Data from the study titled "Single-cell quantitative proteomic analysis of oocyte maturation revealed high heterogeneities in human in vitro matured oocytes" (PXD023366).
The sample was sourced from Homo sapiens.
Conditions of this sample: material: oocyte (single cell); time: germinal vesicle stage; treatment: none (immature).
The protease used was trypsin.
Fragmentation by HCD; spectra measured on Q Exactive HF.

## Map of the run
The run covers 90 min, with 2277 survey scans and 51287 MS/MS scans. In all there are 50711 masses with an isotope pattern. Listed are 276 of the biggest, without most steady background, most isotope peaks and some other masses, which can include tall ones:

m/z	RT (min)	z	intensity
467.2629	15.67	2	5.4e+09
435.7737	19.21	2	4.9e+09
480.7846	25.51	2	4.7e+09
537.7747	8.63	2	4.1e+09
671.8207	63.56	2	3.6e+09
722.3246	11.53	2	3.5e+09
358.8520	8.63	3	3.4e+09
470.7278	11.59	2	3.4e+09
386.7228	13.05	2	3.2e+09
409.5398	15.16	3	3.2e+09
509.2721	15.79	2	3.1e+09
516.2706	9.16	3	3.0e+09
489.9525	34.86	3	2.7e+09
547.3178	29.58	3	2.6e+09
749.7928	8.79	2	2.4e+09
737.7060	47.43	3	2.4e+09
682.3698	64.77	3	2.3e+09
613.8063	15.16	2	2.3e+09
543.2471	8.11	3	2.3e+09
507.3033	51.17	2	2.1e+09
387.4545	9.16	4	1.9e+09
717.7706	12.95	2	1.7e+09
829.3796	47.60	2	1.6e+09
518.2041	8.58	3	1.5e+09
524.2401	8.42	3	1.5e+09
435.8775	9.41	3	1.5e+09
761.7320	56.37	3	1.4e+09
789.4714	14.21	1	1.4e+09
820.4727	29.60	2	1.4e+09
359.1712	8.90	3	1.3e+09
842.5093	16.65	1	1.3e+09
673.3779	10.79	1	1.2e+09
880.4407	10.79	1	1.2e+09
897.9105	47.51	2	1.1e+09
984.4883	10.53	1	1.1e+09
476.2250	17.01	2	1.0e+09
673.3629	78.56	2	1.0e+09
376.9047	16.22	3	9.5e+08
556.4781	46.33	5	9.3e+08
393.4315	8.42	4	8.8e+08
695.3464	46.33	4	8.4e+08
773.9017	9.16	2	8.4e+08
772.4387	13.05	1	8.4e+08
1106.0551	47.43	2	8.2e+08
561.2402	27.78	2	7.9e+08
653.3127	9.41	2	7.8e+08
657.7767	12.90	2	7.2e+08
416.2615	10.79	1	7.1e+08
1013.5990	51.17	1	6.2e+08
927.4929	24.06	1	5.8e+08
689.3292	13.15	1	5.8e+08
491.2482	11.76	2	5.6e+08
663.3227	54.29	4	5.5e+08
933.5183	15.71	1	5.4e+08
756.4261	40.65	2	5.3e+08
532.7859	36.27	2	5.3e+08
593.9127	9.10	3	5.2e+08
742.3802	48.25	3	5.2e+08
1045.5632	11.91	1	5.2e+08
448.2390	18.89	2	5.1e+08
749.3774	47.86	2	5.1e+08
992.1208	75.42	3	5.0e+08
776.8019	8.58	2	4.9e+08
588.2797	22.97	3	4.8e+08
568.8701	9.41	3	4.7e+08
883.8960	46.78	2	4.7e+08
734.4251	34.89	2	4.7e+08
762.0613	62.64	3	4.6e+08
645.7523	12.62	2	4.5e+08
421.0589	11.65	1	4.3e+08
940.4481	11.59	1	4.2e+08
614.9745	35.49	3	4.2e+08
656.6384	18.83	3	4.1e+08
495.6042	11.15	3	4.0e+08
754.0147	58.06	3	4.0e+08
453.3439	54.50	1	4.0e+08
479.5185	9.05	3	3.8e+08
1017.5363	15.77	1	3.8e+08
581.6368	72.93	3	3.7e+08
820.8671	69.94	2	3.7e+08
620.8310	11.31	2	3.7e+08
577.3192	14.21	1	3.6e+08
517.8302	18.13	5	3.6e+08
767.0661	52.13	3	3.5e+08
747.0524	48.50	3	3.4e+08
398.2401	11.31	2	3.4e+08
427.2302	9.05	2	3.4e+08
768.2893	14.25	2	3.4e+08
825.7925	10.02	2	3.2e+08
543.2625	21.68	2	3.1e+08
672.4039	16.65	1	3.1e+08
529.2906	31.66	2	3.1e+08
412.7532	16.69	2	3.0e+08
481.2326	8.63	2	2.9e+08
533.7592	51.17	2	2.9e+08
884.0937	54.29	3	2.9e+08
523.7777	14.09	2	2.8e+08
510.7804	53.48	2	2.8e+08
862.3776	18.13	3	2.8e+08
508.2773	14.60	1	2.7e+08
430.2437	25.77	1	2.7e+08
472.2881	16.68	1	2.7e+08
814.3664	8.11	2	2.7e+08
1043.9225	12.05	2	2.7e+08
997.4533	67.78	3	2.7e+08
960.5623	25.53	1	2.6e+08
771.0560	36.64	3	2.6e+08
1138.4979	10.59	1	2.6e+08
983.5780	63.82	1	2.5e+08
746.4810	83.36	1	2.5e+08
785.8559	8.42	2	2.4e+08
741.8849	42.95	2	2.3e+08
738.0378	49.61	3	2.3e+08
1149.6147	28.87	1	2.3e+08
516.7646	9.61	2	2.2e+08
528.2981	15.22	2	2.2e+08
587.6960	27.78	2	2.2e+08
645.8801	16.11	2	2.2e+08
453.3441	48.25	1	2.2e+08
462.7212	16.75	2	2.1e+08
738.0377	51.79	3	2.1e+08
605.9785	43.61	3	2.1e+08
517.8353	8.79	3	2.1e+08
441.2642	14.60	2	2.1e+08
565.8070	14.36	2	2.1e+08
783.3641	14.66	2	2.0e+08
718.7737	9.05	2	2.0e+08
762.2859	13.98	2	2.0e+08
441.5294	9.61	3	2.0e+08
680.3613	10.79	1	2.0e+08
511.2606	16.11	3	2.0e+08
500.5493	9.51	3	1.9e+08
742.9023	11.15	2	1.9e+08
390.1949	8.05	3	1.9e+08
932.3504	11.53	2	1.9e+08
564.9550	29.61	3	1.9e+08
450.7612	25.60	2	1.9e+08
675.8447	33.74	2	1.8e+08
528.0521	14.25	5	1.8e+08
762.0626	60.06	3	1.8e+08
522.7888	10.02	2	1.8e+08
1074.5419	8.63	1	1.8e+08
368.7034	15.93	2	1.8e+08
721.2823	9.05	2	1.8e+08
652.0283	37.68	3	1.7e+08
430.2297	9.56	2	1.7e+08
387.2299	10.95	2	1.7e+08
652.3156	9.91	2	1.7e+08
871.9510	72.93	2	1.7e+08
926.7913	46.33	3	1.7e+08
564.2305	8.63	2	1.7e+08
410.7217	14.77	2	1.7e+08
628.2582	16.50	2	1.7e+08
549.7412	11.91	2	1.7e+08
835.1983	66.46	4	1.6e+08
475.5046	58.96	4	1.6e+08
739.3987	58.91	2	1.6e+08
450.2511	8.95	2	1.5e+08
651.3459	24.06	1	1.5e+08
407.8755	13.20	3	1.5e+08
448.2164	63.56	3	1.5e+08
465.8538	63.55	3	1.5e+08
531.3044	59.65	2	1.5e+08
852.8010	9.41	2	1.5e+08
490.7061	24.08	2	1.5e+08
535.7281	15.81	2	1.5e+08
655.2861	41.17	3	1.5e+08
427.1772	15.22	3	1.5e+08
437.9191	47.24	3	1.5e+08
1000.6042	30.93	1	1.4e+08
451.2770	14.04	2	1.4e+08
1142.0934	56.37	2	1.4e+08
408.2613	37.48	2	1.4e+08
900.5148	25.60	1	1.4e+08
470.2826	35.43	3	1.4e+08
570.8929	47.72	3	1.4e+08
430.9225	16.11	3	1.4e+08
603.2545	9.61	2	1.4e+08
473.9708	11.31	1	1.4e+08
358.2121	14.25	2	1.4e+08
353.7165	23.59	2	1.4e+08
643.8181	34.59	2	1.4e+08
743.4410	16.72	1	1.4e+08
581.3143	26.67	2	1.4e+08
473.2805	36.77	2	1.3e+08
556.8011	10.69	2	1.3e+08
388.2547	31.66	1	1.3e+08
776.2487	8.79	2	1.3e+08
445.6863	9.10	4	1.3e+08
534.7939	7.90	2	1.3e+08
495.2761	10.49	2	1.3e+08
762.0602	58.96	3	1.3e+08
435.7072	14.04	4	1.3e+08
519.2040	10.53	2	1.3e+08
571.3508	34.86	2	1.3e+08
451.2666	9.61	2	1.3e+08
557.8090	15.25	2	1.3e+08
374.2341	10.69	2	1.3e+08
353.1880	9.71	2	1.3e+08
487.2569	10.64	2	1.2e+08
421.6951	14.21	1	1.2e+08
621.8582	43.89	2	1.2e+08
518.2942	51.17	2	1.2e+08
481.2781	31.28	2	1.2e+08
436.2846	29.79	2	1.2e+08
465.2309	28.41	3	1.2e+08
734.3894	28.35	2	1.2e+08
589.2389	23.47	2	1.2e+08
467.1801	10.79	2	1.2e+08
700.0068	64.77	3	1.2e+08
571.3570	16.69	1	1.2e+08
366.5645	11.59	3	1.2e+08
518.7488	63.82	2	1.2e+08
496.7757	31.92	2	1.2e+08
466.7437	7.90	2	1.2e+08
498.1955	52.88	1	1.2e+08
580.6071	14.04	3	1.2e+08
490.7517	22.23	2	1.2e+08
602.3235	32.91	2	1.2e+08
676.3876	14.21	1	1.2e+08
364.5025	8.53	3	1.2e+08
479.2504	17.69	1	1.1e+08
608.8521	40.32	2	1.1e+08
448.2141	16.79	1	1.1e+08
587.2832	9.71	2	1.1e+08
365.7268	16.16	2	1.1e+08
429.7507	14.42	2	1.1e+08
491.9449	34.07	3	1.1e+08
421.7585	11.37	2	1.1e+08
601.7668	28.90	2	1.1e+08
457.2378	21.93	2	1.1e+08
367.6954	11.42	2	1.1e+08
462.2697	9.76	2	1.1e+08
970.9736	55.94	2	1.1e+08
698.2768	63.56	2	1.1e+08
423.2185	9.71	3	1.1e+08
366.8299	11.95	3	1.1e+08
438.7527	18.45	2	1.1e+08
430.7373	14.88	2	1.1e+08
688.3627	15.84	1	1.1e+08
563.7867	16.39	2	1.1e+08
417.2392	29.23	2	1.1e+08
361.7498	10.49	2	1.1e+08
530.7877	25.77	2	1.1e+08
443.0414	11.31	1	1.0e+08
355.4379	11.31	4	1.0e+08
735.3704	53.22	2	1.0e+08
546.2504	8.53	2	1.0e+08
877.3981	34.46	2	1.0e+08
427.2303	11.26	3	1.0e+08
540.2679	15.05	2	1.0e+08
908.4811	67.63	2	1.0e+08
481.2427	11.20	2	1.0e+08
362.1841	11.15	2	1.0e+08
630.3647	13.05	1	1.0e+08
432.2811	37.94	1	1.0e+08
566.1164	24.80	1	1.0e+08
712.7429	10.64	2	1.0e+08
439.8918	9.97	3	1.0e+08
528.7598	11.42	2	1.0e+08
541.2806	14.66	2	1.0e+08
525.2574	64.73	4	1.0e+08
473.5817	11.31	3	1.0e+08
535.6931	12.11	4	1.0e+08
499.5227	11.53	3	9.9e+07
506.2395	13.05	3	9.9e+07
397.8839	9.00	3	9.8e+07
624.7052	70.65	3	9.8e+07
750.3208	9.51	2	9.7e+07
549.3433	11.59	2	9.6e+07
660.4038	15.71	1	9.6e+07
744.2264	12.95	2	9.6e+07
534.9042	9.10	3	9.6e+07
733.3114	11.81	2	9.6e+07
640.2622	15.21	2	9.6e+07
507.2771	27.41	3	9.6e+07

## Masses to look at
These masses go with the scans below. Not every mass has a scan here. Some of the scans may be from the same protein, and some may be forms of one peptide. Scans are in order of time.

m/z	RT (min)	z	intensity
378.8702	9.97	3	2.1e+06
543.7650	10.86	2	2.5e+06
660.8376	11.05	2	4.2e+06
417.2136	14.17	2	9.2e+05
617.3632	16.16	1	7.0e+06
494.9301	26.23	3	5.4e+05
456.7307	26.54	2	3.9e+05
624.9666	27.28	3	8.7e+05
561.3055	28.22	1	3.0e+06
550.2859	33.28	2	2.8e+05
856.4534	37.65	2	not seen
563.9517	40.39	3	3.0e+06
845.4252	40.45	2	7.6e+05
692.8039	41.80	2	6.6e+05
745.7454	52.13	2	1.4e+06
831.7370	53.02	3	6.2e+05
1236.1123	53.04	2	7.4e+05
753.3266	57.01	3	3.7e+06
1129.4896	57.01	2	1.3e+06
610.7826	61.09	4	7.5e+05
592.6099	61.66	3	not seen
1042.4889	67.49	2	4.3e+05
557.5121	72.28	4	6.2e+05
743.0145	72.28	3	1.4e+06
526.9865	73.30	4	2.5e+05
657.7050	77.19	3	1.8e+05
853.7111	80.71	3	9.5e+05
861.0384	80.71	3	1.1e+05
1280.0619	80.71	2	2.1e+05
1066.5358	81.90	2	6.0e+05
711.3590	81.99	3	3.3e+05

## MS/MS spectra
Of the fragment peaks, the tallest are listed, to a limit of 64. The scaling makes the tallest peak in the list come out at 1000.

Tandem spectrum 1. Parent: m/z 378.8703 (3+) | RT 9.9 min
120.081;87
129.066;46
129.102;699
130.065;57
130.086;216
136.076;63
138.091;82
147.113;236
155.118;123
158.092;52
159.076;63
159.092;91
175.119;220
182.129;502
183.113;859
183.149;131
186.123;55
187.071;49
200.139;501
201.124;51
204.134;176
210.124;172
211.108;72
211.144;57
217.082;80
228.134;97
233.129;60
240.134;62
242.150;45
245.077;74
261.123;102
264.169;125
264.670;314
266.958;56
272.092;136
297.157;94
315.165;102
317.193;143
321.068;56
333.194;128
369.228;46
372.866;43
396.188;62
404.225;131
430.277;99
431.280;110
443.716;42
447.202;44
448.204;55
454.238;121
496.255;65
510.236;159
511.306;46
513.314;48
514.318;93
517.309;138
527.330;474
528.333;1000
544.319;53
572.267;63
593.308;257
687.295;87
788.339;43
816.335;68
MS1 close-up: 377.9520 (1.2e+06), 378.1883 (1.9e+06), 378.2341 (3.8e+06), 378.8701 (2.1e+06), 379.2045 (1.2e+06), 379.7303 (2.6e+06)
What it could be: {"QVGEKPYWK": 0.99}
Protein: Thioredoxin domain-containing protein 17 (TXNDC17, Q9BRA2)
Peak identities: y1-H2O (129.102), y1-NH3 (130.086), immonium Y (136.076), y1 (147.113), immonium W (159.092), a2 (200.139), b2-H2O (210.124), b2-NH3 (211.108), b2 (228.134), y4++ (297.157), internal GEK (315.165), y2 (333.194), precursor-H2O+++ (372.866), b4-H2O (396.188), internal PYW (447.202), y7++ (454.238), y3 (496.255), y4 (593.308)

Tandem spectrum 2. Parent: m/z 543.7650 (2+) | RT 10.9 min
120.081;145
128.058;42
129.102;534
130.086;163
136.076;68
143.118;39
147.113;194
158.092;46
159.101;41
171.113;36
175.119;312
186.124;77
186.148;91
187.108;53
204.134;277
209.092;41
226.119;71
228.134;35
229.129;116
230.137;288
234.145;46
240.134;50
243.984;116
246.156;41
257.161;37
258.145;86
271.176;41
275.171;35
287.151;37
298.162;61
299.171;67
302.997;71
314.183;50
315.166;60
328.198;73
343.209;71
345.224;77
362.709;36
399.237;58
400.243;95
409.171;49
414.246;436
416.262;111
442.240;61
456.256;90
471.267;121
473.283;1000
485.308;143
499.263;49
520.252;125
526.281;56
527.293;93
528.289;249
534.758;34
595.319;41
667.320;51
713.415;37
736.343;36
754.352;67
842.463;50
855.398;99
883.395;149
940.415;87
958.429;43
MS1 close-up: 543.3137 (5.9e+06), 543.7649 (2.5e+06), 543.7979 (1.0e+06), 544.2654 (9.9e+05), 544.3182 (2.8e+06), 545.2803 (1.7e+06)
What it could be: {"FRTDFSEGK": 0.99}
Protein: DnaJ homolog subfamily C member 13 (DNAJC13, O75165)
Peak identities: immonium F (120.081), y1-H2O (129.102), y1-NH3 (130.086), y1 (147.113), y2-H2O (186.124), y2-NH3 (187.108), y2 (204.134), b2-NH3 (287.151), y3-H2O (315.166), b4 (520.252), precursor-H2O++ (534.758), b5 (667.320), b6-H2O (736.343), b6 (754.352), a7 (855.398), b7 (883.395), b8 (940.415)

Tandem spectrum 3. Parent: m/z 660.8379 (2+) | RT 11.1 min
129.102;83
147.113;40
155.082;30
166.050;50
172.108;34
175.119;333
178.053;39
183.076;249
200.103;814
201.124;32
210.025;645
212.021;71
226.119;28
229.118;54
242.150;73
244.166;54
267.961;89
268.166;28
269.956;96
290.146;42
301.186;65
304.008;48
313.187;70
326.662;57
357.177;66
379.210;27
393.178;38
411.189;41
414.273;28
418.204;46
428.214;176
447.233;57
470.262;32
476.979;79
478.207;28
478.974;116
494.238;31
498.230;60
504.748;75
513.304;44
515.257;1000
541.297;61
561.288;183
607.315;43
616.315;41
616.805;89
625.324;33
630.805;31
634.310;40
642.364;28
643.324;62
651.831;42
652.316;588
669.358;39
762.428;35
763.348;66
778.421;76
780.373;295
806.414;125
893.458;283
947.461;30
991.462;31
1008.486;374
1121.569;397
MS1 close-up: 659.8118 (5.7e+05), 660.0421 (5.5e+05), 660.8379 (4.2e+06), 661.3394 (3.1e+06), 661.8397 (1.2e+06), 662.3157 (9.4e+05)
What it could be: {"AQLDLQHPQDR": 0.99}
Protein: Transducin-like enhancer protein 7 (TLE7, A0A1W2PR48)
Peak identities: a2 (172.108), y1 (175.119), b2-NH3 (183.076), b2 (200.103), internal LD-CO (201.124), internal PQ (226.119), internal LD (229.118), internal QL (242.150), y2 (290.146), b3 (313.187), y5++ (326.662), internal QLD (357.177), internal LQH (379.210), b4-NH3 (411.189), y3 (418.204), b4 (428.214), y7++ (447.233), internal QLDL (470.262), internal HPQD (478.207), internal DLQH (494.238), y4-NH3 (498.230), y8++ (504.748), a5 (513.304), y4 (515.257), b5 (541.297), y9++ (561.288), y10-H2O++ (616.315), y10-NH3++ (616.805), y10++ (625.324), y5-H2O (634.310), precursor-H2O++ (651.831), y5 (652.316), b6 (669.358), y6-NH3 (763.348), a7 (778.421), y6 (780.373), b7 (806.414), y7 (893.458), y8-NH3 (991.462), y8 (1008.486), y9 (1121.569)

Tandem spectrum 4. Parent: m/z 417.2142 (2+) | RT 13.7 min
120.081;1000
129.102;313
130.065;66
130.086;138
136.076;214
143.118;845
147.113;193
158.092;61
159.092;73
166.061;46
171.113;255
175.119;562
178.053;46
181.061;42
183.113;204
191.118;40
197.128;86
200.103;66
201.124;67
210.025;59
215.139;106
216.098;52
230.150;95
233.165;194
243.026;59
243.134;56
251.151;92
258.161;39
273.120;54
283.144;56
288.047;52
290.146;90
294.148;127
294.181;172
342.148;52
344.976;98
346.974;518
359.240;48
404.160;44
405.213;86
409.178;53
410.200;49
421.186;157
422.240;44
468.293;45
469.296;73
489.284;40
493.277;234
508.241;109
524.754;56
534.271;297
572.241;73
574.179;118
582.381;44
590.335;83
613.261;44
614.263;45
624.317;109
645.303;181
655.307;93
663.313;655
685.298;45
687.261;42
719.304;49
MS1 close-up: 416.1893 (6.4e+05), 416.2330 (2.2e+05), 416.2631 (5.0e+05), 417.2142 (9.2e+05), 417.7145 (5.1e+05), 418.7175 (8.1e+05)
What it could be: {"AVELMDR": 0.99}
Protein: Cytoskeleton-associated protein 5 (CKAP5, Q14008)
Peak identities: a2 (143.118), y1-NH3 (158.092), b2 (171.113), y1 (175.119), y2-NH3 (273.120), y2 (290.146), y3-NH3 (404.160), y3 (421.186), y4 (534.271), y5-H2O (645.303), y5 (663.313)

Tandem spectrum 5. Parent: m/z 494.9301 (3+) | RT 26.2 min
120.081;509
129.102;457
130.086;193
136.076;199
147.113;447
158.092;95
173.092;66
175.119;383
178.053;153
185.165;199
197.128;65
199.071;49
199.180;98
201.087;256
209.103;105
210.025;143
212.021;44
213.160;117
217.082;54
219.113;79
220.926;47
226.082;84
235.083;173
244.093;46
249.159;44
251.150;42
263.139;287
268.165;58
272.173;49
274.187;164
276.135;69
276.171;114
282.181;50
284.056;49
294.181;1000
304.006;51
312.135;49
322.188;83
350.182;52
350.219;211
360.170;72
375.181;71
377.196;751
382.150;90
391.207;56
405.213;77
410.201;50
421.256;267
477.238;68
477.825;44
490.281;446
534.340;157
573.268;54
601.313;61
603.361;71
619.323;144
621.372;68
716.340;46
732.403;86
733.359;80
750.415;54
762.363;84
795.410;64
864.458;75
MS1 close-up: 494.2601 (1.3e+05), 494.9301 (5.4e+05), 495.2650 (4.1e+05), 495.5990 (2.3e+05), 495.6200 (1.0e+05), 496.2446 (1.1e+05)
What it could be: {"VIHALSENELCVR": 0.99}
Protein: DnaJ homolog subfamily C member 13 (DNAJC13, O75165)
Peak identities: y1-NH3 (158.092), y1 (175.119), a2 (185.165), b2 (213.160), y2 (274.187), internal IHA (322.188), b3 (350.219), y3-NH3 (360.170), y3 (377.196), b4 (421.256), y4 (490.281), b5 (534.340), y5-H2O (601.313), b6-H2O (603.361), y5 (619.323), b6 (621.372), y6-NH3 (716.340), b7-H2O (732.403), y6 (733.359), b7 (750.415), b8 (864.458)

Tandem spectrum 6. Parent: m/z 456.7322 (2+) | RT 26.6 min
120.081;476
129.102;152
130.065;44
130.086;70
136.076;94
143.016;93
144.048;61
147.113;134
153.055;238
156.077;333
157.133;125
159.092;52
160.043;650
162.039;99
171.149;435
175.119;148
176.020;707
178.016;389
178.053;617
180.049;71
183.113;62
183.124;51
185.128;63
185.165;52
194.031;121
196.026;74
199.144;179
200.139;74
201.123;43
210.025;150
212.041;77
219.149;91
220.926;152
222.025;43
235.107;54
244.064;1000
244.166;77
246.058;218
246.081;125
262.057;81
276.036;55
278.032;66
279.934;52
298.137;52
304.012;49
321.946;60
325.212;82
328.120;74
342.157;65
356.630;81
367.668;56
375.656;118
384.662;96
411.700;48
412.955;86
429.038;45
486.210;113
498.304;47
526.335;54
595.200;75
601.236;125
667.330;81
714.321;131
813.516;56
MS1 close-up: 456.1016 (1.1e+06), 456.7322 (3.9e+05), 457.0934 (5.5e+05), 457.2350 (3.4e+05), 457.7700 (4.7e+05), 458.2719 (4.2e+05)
What it could be: {"VVIDGSWH": 0.85}
Protein: NACHT, LRR and PYD domains-containing protein 5 (NLRP5, P59047)
Peak identities: y1 (156.077), immonium W (159.092), a2 (171.149), b2 (199.144), y2 (342.157), y4 (486.210), y5 (601.236), y6 (714.321)

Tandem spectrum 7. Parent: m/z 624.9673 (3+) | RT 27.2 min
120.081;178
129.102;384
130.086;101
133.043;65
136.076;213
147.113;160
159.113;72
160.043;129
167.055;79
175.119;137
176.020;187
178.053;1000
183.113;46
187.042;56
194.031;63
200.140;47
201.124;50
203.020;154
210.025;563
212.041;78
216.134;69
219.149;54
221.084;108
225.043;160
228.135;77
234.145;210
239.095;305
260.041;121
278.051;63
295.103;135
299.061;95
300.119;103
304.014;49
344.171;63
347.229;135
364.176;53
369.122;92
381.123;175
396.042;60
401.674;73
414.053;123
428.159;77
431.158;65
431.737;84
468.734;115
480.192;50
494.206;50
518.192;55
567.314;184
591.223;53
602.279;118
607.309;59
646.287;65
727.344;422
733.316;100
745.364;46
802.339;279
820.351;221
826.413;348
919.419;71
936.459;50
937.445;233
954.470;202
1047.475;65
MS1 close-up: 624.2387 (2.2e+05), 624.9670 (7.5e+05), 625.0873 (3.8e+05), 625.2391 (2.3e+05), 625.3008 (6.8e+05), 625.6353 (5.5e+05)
What it could be: {"ASKPSDM[Oxidation]SVQVC[Carbamidomethyl]GYISK": 0.95}
Protein: DnaJ homolog subfamily C member 13 (DNAJC13, O75165)
Peak identities: y1-H2O (129.102), y1-NH3 (130.086), immonium C(cam) (133.043), immonium Y (136.076), y1 (147.113), y2-H2O (216.134), y2 (234.145), internal PSD (300.119), y3 (347.229), y6++ (364.176), internal C[Carbamidomethyl]GY (381.123), b8-H2O++ (401.674), y8-H2O++ (468.734), internal VC[Carbamidomethyl]GY (480.192), internal C[Carbamidomethyl]GYI (494.206), y5 (567.314), y6 (727.344), b7 (733.316), b8-H2O (802.339), b8 (820.351), y7 (826.413), b9 (919.419), y8-H2O (936.459), y8-NH3 (937.445), y8 (954.470), b10 (1047.475)

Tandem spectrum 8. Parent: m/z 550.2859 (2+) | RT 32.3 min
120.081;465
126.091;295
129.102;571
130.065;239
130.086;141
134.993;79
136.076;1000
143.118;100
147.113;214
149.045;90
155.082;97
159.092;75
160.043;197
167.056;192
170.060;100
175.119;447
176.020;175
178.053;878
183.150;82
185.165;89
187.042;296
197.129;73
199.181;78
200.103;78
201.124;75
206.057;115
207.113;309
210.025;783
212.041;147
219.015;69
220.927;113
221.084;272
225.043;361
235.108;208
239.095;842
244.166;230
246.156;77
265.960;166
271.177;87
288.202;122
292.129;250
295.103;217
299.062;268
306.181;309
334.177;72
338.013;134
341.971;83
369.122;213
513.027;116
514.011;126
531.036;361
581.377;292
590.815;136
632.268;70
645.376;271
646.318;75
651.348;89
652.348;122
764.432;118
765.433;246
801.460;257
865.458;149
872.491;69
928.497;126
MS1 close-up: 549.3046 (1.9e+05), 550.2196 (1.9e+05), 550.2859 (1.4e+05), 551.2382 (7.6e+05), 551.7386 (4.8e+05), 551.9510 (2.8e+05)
What it could be: {"YAGYPM[Oxidation]LIR": 0.98}
Protein: DnaJ homolog subfamily C member 13 (DNAJC13, O75165)
Peak identities: immonium Y (136.076), y1 (175.119), a2 (207.113), b2 (235.108), y2-NH3 (271.177), y2 (288.202), b3 (292.129), y5-CH4SO (581.377), y5 (645.376), y7-CH4SO (801.460), y7 (865.458)

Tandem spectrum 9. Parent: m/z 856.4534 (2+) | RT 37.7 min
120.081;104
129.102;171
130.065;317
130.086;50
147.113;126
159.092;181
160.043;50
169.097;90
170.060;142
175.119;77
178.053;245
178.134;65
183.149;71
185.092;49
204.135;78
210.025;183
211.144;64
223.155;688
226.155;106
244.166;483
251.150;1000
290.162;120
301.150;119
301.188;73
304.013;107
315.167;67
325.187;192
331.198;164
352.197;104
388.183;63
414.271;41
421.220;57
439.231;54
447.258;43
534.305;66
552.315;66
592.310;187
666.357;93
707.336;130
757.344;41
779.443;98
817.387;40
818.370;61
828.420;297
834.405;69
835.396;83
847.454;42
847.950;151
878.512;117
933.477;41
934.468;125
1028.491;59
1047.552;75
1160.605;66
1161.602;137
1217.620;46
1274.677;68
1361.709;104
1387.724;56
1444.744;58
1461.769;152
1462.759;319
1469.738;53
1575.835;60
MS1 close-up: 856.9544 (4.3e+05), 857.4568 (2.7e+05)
What it could be: {"HLTSLNLVQNNFSPK": 0.90}
Protein: NACHT, LRR and PYD domains-containing protein 5 (NLRP5, P59047)
Peak identities: immonium F (120.081), y1-H2O (129.102), y1-NH3 (130.086), y1 (147.113), internal SP (185.092), a2 (223.155), y2-H2O (226.155), y2 (244.166), b2 (251.150), internal SLN (315.167), y3 (331.198), b3 (352.197), b4-H2O (421.220), b4 (439.231), b5-H2O (534.305), b5 (552.315), y5 (592.310), b6 (666.357), b7 (779.443), y7-NH3 (817.387), y7 (834.405), precursor-H2O++ (847.454), precursor-NH3++ (847.950), b8 (878.512), y8 (933.477), y10 (1160.605), b11-NH3 (1217.620), y13-NH3 (1444.744), y13 (1461.769)

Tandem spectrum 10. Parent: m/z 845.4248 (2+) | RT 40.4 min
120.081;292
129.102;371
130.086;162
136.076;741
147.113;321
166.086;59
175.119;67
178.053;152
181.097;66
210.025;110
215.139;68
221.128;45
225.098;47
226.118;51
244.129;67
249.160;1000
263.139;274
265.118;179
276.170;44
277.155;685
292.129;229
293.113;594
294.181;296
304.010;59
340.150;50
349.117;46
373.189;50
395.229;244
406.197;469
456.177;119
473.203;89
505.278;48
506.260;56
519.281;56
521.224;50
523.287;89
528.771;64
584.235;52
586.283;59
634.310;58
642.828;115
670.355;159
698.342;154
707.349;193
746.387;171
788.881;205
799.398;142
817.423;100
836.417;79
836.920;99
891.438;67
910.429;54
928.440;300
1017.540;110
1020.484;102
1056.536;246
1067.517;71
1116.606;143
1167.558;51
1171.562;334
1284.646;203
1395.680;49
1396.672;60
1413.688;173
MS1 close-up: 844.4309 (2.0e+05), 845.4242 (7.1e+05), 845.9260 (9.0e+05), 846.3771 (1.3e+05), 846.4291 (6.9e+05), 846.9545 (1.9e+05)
What it could be: {"LYELDKEEFQTFK": 0.99}
Protein: NACHT, LRR and PYD domains-containing protein 5 (NLRP5, P59047)
Peak identities: immonium F (120.081), y1-H2O (129.102), y1-NH3 (130.086), immonium Y (136.076), y1 (147.113), internal DK (244.129), a2 (249.160), internal YE-CO (265.118), y2-H2O (276.170), b2 (277.155), internal YE (293.113), y2 (294.181), b6-NH3++ (373.189), y3 (395.229), b3 (406.197), y4-H2O (505.278), y4-NH3 (506.260), b4 (519.281), internal YELD (521.224), y4 (523.287), y8++ (528.771), y9++ (586.283), b5 (634.310), y10++ (642.828), y5 (670.355), y11-H2O++ (698.342), y11++ (707.349), y12++ (788.881), y6 (799.398), precursor-H2O++ (836.417), precursor-H2O++ 13C (836.920), b7 (891.438), y7-H2O (910.429), y7 (928.440), b8 (1020.484), y8 (1056.536), b9 (1167.558), y9 (1171.562), y10 (1284.646), y11-H2O (1395.680), b11 (1396.672), y11 (1413.688)

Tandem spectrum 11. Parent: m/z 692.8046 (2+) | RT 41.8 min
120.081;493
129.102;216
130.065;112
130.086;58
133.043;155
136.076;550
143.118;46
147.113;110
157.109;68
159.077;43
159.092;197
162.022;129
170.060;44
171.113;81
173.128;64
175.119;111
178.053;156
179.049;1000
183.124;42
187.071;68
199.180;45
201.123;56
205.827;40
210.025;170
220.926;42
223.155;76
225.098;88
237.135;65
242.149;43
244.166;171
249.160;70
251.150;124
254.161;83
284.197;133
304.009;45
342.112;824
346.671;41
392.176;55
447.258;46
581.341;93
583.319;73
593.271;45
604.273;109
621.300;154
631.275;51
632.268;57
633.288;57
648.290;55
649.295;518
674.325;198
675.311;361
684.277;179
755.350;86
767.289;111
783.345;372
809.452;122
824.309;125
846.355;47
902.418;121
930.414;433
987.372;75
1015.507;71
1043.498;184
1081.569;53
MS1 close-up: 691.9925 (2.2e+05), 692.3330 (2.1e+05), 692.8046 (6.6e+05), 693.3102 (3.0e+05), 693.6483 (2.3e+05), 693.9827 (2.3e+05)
What it could be: {"HISEGC[Carbamidomethyl]VFIYC[Carbamidomethyl]": 0.99}
Protein: Thioredoxin domain-containing protein 17 (TXNDC17, Q9BRA2)
Peak identities: immonium F (120.081), immonium C(cam) (133.043), immonium Y (136.076), internal EG-CO (159.077), internal IS-CO (173.128), y1 (179.049), internal EG (187.071), internal IS (201.123), a2 (223.155), b2 (251.150), y2 (342.112), b7++ (392.176), b6 (684.277), a7 (755.350), b7 (783.345), a8 (902.418), b8 (930.414), a9 (1015.507), b9 (1043.498)

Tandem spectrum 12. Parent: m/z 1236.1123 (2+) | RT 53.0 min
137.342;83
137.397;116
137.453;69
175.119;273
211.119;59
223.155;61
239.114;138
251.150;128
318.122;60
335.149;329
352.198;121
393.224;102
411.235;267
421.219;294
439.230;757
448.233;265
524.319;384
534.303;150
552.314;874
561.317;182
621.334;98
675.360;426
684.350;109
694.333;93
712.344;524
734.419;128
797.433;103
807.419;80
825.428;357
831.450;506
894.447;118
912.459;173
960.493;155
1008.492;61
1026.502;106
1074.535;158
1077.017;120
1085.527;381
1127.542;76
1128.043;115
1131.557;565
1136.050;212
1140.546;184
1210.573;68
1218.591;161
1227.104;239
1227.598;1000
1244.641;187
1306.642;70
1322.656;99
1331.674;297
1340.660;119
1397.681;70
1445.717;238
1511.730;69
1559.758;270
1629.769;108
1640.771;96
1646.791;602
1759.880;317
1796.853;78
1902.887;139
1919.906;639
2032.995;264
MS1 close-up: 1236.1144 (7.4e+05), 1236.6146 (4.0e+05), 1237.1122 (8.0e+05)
What it could be: {"SLTHLC[Carbamidomethyl]LSNNSLGNEGVNLLC[Carbamidomethyl]R": 0.99}
Protein: NACHT, LRR and PYD domains-containing protein 5 (NLRP5, P59047)
Peak identities: y1 (175.119), internal TH-CO (211.119), internal HL-CO (223.155), internal TH (239.114), internal HL (251.150), y2-NH3 (318.122), y2 (335.149), internal LTH (352.198), a4 (411.235), b4-H2O (421.219), b4 (439.230), y3 (448.233), a5 (524.319), b5-H2O (534.303), b5 (552.314), y4 (561.317), y5 (675.360), a6 (684.350), b6-H2O (694.333), b6 (712.344), a7 (797.433), b7-H2O (807.419), b7 (825.428), y7 (831.450), b8-H2O (894.447), b8 (912.459), y8 (960.493), b9-H2O (1008.492), b9 (1026.502), y9 (1074.535), y19-NH3++ (1077.017), y19++ (1085.527), y20-NH3++ (1127.542), y20-NH3++ 13C (1128.043), y10 (1131.557), y20++ (1136.050), b10 (1140.546), precursor-H2O++ (1227.104), y11 (1244.641), b12-H2O (1322.656), y12 (1331.674), b12 (1340.660), b13 (1397.681), y13 (1445.717), b14 (1511.730), y14 (1559.758), y15-NH3 (1629.769), b15 (1640.771), y15 (1646.791), y16 (1759.880), b17 (1796.853), y17-NH3 (1902.887), y17 (1919.906), y18 (2032.995)

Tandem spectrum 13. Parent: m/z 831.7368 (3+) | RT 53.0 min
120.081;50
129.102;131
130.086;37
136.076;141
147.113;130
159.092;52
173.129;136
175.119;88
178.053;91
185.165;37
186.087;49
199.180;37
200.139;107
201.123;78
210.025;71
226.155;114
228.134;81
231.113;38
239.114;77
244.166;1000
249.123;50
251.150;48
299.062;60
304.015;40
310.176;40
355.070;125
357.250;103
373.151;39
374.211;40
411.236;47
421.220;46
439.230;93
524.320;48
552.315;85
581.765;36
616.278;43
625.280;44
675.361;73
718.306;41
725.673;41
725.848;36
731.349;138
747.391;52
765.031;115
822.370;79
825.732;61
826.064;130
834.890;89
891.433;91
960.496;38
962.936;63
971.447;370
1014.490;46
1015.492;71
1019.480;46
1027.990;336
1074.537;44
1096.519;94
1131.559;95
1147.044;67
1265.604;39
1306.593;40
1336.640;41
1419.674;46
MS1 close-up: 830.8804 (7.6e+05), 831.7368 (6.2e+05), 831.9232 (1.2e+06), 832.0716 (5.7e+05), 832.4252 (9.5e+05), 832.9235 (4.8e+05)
What it could be: none found

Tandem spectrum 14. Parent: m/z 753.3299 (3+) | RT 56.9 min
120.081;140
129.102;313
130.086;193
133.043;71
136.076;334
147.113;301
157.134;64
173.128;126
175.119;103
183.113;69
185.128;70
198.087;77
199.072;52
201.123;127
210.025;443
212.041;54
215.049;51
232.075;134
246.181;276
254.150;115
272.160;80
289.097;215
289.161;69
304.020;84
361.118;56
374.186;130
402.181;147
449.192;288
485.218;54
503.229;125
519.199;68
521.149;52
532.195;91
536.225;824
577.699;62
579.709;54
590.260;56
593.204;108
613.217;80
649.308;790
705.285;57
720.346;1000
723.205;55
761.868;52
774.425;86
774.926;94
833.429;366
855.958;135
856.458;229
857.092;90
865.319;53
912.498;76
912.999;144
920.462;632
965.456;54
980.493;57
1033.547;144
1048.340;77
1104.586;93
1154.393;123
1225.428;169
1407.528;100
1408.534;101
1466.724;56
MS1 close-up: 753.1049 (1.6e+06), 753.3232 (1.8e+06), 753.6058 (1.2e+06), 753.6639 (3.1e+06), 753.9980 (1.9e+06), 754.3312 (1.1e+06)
What it could be: {"AC[Carbamidomethyl]GLTSDC[Carbamidomethyl]C[Carbamidomethyl]EALSLALSC[Carbamidomethyl]NR": 0.99}
Protein: NACHT, LRR and PYD domains-containing protein 5 (NLRP5, P59047)
Peak identities: immonium C(cam) (133.043), internal AL-CO (157.134), internal LS-CO (173.128), y1 (175.119), internal LS-H2O (183.113), internal AL (185.128), internal LS (201.123), b2 (232.075), internal GLT-H2O (254.150), internal GLT (272.160), b3 (289.097), y2 (289.161), internal C[Carbamidomethyl]EA (361.118), a4 (374.186), b4 (402.181), y3 (449.192), b5-H2O (485.218), b5 (503.229), y4-NH3 (519.199), internal C[Carbamidomethyl]C[Carbamidomethyl]EA (521.149), y4 (536.225), b6 (590.260), y5 (649.308), b7 (705.285), y6 (720.346), y7 (833.429), b8 (865.319), y8 (920.462), y9 (1033.547), y10 (1104.586), b10 (1154.393), b11 (1225.428), b13-H2O (1407.528), b13-H2O 13C (1408.534)

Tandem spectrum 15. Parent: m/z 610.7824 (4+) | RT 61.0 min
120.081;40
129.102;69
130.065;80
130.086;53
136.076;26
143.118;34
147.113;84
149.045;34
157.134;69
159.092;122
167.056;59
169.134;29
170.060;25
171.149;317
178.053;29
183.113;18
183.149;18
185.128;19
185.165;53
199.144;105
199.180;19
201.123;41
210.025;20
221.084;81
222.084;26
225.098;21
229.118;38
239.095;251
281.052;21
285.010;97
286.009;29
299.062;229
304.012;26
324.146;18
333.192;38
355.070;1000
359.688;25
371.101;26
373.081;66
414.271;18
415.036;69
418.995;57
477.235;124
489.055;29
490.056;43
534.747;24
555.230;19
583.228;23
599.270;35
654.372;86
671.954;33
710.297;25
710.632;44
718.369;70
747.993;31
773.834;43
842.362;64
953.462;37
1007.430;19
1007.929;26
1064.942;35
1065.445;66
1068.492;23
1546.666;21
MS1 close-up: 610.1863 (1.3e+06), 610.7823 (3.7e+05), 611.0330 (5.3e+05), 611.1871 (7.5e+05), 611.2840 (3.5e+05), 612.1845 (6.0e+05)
What it could be: {"VVIDGSWHSFDEDDRYWWK": 0.99}
Protein: NACHT, LRR and PYD domains-containing protein 5 (NLRP5, P59047)
Peak identities: immonium F (120.081), y1-H2O (129.102), y1-NH3 (130.086), immonium Y (136.076), y1 (147.113), immonium W (159.092), a2 (171.149), b2 (199.144), y2 (333.192), y6++ (477.235), y7++ (534.747), y8++ (599.270), y15+++ (671.954), y16+++ (710.297), y16+++ 13C (710.632), y17+++ (747.993), y11++ (773.834), y12++ (842.362), y6 (953.462), y15++ (1007.430), y15++ 13C (1007.929), y16++ (1064.942), y16++ 13C (1065.445), y7 (1068.492), y11 (1546.666)

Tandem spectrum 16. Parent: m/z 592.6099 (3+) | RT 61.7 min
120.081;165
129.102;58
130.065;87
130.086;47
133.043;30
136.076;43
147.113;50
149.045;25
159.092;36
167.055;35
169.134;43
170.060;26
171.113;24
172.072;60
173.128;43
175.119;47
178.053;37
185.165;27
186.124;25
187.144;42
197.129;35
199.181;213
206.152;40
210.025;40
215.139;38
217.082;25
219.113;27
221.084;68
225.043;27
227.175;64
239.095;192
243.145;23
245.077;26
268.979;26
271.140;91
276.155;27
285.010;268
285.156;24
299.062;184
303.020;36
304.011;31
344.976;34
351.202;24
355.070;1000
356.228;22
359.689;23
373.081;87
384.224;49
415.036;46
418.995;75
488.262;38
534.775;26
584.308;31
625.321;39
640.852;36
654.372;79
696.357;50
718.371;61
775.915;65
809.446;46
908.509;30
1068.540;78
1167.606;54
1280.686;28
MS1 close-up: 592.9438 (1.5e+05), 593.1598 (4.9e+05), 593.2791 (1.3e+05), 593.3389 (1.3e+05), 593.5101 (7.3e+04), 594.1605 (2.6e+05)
What it could be: {"DESAEAC[Carbamidomethyl]PVVPLWM[Oxidation]R": 0.60}
Protein: NACHT, LRR and PYD domains-containing protein 5 (NLRP5, P59047), if the peptide is right
Peak identities: immonium C(cam) (133.043), immonium W (159.092), y1 (175.119), a2 (217.082), b2 (245.077), y5++ (359.689), y5-CH4SO (654.372), y5 (718.371)
Likely co-fragmented peptide: LLGNVLVC[Carbamidomethyl]VLAHHFGK/3 at m/z 593.00, with y1 (147.113), b2 (227.175), y3 (351.202), y4 (488.262), y5 (625.321), y6 (696.357), y7 (809.446), y8 (908.509), y9 (1068.540), y10 (1167.606), y11 (1280.686)

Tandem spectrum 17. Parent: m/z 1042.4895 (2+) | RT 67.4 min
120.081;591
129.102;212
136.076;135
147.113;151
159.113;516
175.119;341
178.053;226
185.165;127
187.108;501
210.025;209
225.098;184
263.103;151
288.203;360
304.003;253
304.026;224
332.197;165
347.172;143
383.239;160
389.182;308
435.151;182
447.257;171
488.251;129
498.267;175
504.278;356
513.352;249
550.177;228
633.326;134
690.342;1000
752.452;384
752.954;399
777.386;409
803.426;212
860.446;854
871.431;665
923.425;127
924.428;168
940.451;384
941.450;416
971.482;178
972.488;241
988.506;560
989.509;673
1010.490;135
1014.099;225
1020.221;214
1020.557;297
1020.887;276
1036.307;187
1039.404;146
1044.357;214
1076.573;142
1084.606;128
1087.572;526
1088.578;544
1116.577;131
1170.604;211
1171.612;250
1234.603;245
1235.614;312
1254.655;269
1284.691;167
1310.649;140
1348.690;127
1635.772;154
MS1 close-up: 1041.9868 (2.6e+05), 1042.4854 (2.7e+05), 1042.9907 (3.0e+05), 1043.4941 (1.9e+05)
What it could be: {"SVFDGDDLM[Oxidation]VQGLGESELR isolated at M+1": 0.90}
Protein: NACHT, LRR and PYD domains-containing protein 5 (NLRP5, P59047)
Peak identities: immonium F (120.081), a2 (159.113), y1 (175.119), b2 (187.108), y2 (288.203), internal FDGD (435.151), internal LM[Oxidation]VQ (488.251), y4 (504.278), y5 (633.326), y6 (690.342), y7 (803.426), y8 (860.446), y9-NH3 (971.482), y9-NH3 13C (972.488), y9 (988.506), y9 13C (989.509), y10 (1087.572), y10 13C (1088.578), y11-CH4SO (1170.604), y11-CH4SO 13C (1171.612), y11 (1234.603), y11 13C (1235.614)

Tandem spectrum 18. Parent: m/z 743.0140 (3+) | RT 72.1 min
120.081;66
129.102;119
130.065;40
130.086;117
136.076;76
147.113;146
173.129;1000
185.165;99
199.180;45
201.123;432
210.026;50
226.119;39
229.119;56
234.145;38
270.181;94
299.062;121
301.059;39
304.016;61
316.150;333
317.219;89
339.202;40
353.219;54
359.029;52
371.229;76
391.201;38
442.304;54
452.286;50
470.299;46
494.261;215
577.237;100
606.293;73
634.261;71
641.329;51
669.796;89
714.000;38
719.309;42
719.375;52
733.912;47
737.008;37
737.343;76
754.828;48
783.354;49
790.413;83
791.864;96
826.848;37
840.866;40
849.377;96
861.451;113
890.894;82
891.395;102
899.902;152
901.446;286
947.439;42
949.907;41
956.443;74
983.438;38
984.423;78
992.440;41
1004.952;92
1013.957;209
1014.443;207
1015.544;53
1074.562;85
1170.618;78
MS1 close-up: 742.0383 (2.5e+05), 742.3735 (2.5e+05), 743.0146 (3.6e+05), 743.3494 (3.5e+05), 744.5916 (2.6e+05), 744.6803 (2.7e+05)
What it could be: {"SLDLTDNALGDGGVAALC[Carbamidomethyl]EGLK + a calcium ion in place of two protons (+37.947 Da) (site open)": 0.90}
Protein: NACHT, LRR and PYD domains-containing protein 5 (NLRP5, P59047)
Peak identities: y1-H2O (129.102), y1-NH3 (130.086), y1 (147.113), a2 (173.129), b2 (201.123), internal LD (229.119), b3 (316.150), y3 (317.219), y5 (606.293), y21+++ (714.000), y6 (719.375), precursor-H2O+++ (737.008), precursor-NH3+++ (737.343), y16-NH3++ (783.354), y7 (790.413), y16++ (791.864), y17-NH3++ (840.866), y17++ (849.377), y8 (861.451), y18-H2O++ (890.894), y18-NH3++ (891.395), y18++ (899.902), y19-H2O++ (947.439), y19++ (956.443), y20-H2O++ (1004.952), y20++ (1013.957), y11 (1074.562)

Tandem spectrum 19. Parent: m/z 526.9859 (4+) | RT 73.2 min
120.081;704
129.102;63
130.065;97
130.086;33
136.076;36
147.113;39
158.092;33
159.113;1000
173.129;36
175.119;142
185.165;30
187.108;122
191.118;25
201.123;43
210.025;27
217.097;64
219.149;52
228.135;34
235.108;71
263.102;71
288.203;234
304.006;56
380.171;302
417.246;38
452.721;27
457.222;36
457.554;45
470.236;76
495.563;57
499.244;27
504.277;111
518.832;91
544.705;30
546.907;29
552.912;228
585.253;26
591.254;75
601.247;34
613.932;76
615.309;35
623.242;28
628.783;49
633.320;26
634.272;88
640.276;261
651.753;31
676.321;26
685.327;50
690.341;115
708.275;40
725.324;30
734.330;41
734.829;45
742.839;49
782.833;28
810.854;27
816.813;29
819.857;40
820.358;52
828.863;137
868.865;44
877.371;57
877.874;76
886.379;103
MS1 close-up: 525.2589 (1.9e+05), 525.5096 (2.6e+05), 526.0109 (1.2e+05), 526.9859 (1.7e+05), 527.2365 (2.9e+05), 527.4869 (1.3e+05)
What it could be: no peptide assigned

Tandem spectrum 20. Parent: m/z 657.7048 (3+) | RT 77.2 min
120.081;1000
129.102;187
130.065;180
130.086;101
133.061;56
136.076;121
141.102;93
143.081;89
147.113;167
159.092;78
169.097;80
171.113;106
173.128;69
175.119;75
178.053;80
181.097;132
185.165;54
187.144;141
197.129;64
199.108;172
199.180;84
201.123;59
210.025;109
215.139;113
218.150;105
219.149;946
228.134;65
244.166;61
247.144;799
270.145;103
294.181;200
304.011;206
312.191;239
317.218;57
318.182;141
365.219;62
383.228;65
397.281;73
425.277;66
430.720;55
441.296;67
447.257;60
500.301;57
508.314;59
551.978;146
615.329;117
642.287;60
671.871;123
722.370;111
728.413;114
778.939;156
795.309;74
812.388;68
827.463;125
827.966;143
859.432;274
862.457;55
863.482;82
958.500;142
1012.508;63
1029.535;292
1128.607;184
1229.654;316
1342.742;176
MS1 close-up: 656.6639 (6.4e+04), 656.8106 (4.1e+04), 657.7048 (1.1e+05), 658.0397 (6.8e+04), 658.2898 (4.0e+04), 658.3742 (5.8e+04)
What it could be: {"VFAPTLLTVAVHFEEVAK": 0.99}
Protein: Afamin (AFM, P43652)
Peak identities: immonium F (120.081), y1-H2O (129.102), y1-NH3 (130.086), internal AP-CO (141.102), y1 (147.113), internal AP (169.097), internal VA (171.113), internal PT-H2O (181.097), internal TL-CO (187.144), internal TL-H2O (197.129), internal PT (199.108), y2-NH3 (201.123), internal TL (215.139), y2 (218.150), a2 (219.149), b2 (247.144), internal APT (270.145), internal PTL-H2O (294.181), internal PTL (312.191), y3 (317.218), b3 (318.182), internal APTL (383.228), internal PTLL (425.277), y15+++ (551.978), y11++ (615.329), y12++ (671.871), y6 (722.370), y13++ (728.413), y14++ (778.939), y15++ (827.463), y15++ 13C (827.966), y7 (859.432), y8 (958.500), y9-NH3 (1012.508), y9 (1029.535), y10 (1128.607), y11 (1229.654), y12 (1342.742)

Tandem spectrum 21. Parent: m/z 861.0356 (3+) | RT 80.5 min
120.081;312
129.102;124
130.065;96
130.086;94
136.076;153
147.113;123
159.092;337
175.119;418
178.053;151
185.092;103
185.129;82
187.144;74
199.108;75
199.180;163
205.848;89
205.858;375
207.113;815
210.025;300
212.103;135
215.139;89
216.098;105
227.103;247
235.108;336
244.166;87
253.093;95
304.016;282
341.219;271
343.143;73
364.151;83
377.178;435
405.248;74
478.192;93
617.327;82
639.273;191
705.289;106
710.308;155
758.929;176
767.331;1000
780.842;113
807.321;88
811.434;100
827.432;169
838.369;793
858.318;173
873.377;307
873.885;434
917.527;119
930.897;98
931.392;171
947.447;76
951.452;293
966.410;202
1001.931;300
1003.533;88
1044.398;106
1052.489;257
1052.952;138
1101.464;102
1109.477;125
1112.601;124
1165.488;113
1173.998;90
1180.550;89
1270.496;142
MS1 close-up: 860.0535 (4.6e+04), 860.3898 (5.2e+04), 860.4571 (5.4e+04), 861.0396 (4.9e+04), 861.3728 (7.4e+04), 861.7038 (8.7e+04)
What it could be: {"SFENTAADWPEMQTLAGAFDSDR plus a sodium ion in place of a proton (+21.982 Da), site not determined": 0.90}
Protein: NACHT, LRR and PYD domains-containing protein 5 (NLRP5, P59047)
Peak identities: immonium F (120.081), immonium W (159.092), y1 (175.119), internal LA (185.129), internal TL-CO (187.144), internal PE-CO (199.108), a2 (207.113), internal TL (215.139), internal NT (216.098), internal PE (227.103), b2 (235.108), b3 (364.151), y3 (377.178), b4 (478.192), y5 (639.273), y6 (710.308), y7 (767.331), y8 (838.369), b8 (858.318), y16++ (930.897), y16++ 13C (931.392), y9 (951.452), y17++ (966.410), y18++ (1001.931), b9 (1044.398), y10 (1052.489), y20++ (1109.477), y21-NH3++ (1165.488), y21++ (1173.998), y11 (1180.550), b11 (1270.496)

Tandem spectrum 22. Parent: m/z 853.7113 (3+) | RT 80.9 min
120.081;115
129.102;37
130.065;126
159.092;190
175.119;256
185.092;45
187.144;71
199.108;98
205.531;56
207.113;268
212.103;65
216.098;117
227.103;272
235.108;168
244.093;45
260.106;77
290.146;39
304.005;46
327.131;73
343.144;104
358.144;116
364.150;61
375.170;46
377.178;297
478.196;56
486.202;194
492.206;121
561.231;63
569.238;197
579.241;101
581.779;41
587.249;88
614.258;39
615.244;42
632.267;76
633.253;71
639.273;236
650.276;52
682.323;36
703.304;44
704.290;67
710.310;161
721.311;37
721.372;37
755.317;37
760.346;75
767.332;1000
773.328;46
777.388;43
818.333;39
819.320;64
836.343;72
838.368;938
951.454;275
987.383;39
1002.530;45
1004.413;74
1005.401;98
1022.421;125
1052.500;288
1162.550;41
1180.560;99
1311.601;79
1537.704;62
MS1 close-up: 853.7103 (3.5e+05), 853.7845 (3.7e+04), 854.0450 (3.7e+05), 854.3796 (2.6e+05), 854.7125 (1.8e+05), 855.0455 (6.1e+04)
Compared with scan 21, this peptide measures about 21.97 Da lighter. Shared peaks include scan 21's y3, y5, y6, y7, y8, y9, y10 and y11. Moved by the same mass: scan 21's b8 to 836.343, b9 to 1022.421.
What it could be: {"SFENTAADWPEMQTLAGAFDSDR": 0.99}
Protein: NACHT, LRR and PYD domains-containing protein 5 (NLRP5, P59047)
Peak identities: immonium F (120.081), immonium W (159.092), y1 (175.119), internal PE-CO (199.108), a2 (207.113), internal NT (216.098), internal PE (227.103), b2 (235.108), internal EN (244.093), internal MQ (260.106), y2 (290.146), internal PEM (358.144), b3 (364.150), y3 (377.178), b4 (478.196), internal PEMQ (486.202), y4 (492.206), b5-H2O (561.231), b5 (579.241), y11-H2O++ (581.779), internal PEMQT (587.249), b6-H2O (632.267), b6-NH3 (633.253), y5 (639.273), b6 (650.276), b7-H2O (703.304), b7-NH3 (704.290), y6 (710.310), b7 (721.311), y14-H2O++ (760.346), y7 (767.332), b8-H2O (818.333), b8-NH3 (819.320), b8 (836.343), y8 (838.368), y9 (951.454), b9-H2O (1004.413), b9-NH3 (1005.401), b9 (1022.421), y10 (1052.500), y11-H2O (1162.550), y11 (1180.560), y12 (1311.601), y14 (1537.704)

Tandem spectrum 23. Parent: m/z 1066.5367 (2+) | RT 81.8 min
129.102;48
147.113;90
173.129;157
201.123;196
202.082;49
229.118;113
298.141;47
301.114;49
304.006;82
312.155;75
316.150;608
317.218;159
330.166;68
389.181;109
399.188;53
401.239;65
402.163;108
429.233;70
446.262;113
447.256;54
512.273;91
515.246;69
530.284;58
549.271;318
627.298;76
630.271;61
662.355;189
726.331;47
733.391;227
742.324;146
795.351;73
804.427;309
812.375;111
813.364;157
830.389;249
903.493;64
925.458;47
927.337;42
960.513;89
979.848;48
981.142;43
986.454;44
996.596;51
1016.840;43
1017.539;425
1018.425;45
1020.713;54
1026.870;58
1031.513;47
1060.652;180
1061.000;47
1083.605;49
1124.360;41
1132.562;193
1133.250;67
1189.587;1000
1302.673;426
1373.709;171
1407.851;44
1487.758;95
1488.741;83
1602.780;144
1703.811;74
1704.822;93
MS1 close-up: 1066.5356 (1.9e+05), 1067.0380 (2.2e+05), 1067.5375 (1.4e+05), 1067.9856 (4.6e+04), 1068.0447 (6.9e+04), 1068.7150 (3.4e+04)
Against scan 18, this peptide measures about 94.96 Da lighter. Shared peaks include scan 18's b2, b3, y1 and y3.
What it could be: {"SLDLTDNALGDGGVAALCEGLK": 0.99}
Protein: NACHT, LRR and PYD domains-containing protein 5 (NLRP5, P59047)
Peak identities: y1-H2O (129.102), y1 (147.113), a2 (173.129), b2 (201.123), internal LD (229.118), b3-H2O (298.141), internal DNA (301.114), internal DLT-H2O (312.155), b3 (316.150), y3 (317.218), internal DLT (330.166), a4 (401.239), internal TDNA (402.163), b4 (429.233), y4 (446.262), b5-H2O (512.273), b5 (530.284), y5 (549.271), b6-H2O (627.298), y6 (662.355), y7 (733.391), b7-NH3 (742.324), y8 (804.427), b8-H2O (812.375), b8-NH3 (813.364), b8 (830.389), y9 (903.493), b9-H2O (925.458), y10 (960.513), y11 (1017.539), y12 (1132.562), y13 (1189.587), y14 (1302.673), y15 (1373.709), y16 (1487.758), y17 (1602.780)

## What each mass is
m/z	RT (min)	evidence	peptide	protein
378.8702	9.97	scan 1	QVGEKPYWK	TXNDC17
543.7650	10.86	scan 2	FRTDFSEGK	DNAJC13
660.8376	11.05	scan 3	AQLDLQHPQDR	TLE7
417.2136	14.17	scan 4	AVELMDR	CKAP5
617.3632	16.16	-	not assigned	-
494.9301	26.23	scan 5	VIHALSENELCVR	DNAJC13
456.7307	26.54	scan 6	VVIDGSWH	NLRP5
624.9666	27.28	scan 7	ASKPSDM[Oxidation]SVQVC[Carbamidomethyl]GYISK	DNAJC13
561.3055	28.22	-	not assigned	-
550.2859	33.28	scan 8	YAGYPM[Oxidation]LIR	DNAJC13
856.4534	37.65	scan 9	HLTSLNLVQNNFSPK	NLRP5
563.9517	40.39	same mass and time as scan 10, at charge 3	LYELDKEEFQTFK	NLRP5
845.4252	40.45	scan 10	LYELDKEEFQTFK	NLRP5
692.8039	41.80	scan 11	HISEGC[Carbamidomethyl]VFIYC[Carbamidomethyl]	TXNDC17
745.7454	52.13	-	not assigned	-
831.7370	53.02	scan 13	not assigned	-
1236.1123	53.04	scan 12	SLTHLC[Carbamidomethyl]LSNNSLGNEGVNLLC[Carbamidomethyl]R	NLRP5
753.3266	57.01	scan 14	AC[Carbamidomethyl]GLTSDC[Carbamidomethyl]C[Carbamidomethyl]EALSLALSC[Carbamidomethyl]NR	NLRP5
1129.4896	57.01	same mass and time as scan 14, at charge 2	AC[Carbamidomethyl]GLTSDC[Carbamidomethyl]C[Carbamidomethyl]EALSLALSC[Carbamidomethyl]NR	NLRP5
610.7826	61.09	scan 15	VVIDGSWHSFDEDDRYWWK	NLRP5
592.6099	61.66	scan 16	DESAEAC[Carbamidomethyl]PVVPLWM[Oxidation]R (uncertain)	NLRP5, if the peptide is right
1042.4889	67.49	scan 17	SVFDGDDLM[Oxidation]VQGLGESELR isolated at M+1	NLRP5
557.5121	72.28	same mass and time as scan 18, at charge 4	SLDLTDNALGDGGVAALC[Carbamidomethyl]EGLK + a calcium ion in place of two protons (+37.947 Da) (site open)	NLRP5
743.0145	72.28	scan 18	SLDLTDNALGDGGVAALC[Carbamidomethyl]EGLK with a calcium ion in place of two protons (+37.947 Da) (unlocalised)	NLRP5
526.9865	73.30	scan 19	not assigned	-
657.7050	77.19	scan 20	VFAPTLLTVAVHFEEVAK	AFM
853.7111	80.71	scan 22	SFENTAADWPEMQTLAGAFDSDR	NLRP5
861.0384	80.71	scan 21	SFENTAADWPEMQTLAGAFDSDR plus a sodium ion in place of a proton (+21.982 Da), site not determined	NLRP5
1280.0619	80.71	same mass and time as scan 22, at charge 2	SFENTAADWPEMQTLAGAFDSDR	NLRP5
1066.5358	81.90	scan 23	SLDLTDNALGDGGVAALCEGLK	NLRP5
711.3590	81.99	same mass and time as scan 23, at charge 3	SLDLTDNALGDGGVAALCEGLK	NLRP5

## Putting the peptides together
- Scans 1 and 11: 2 peptides of Thioredoxin domain-containing protein 17 (TXNDC17, Q9BRA2). These scans cover residues 59-78 of its 123 residues.
- Scans 2, 5, 7 and 8: 4 peptides of DnaJ homolog subfamily C member 13 (DNAJC13, O75165). These scans cover residues 100-108, 1392-1400, 1463-1479 and 2072-2084 of its 2243 residues.
- Scans 6, 9, 10, 12, 14, 15, 17, 18, 21, 22 and 23: 9 peptides of NACHT, LRR and PYD domains-containing protein 5 (NLRP5, P59047). These scans cover residues 69-81, 252-274, 544-562, 952-973, 1069-1090, 1103-1137 and 1181-1199 of its 1200 residues. Scan 16 may belong here too.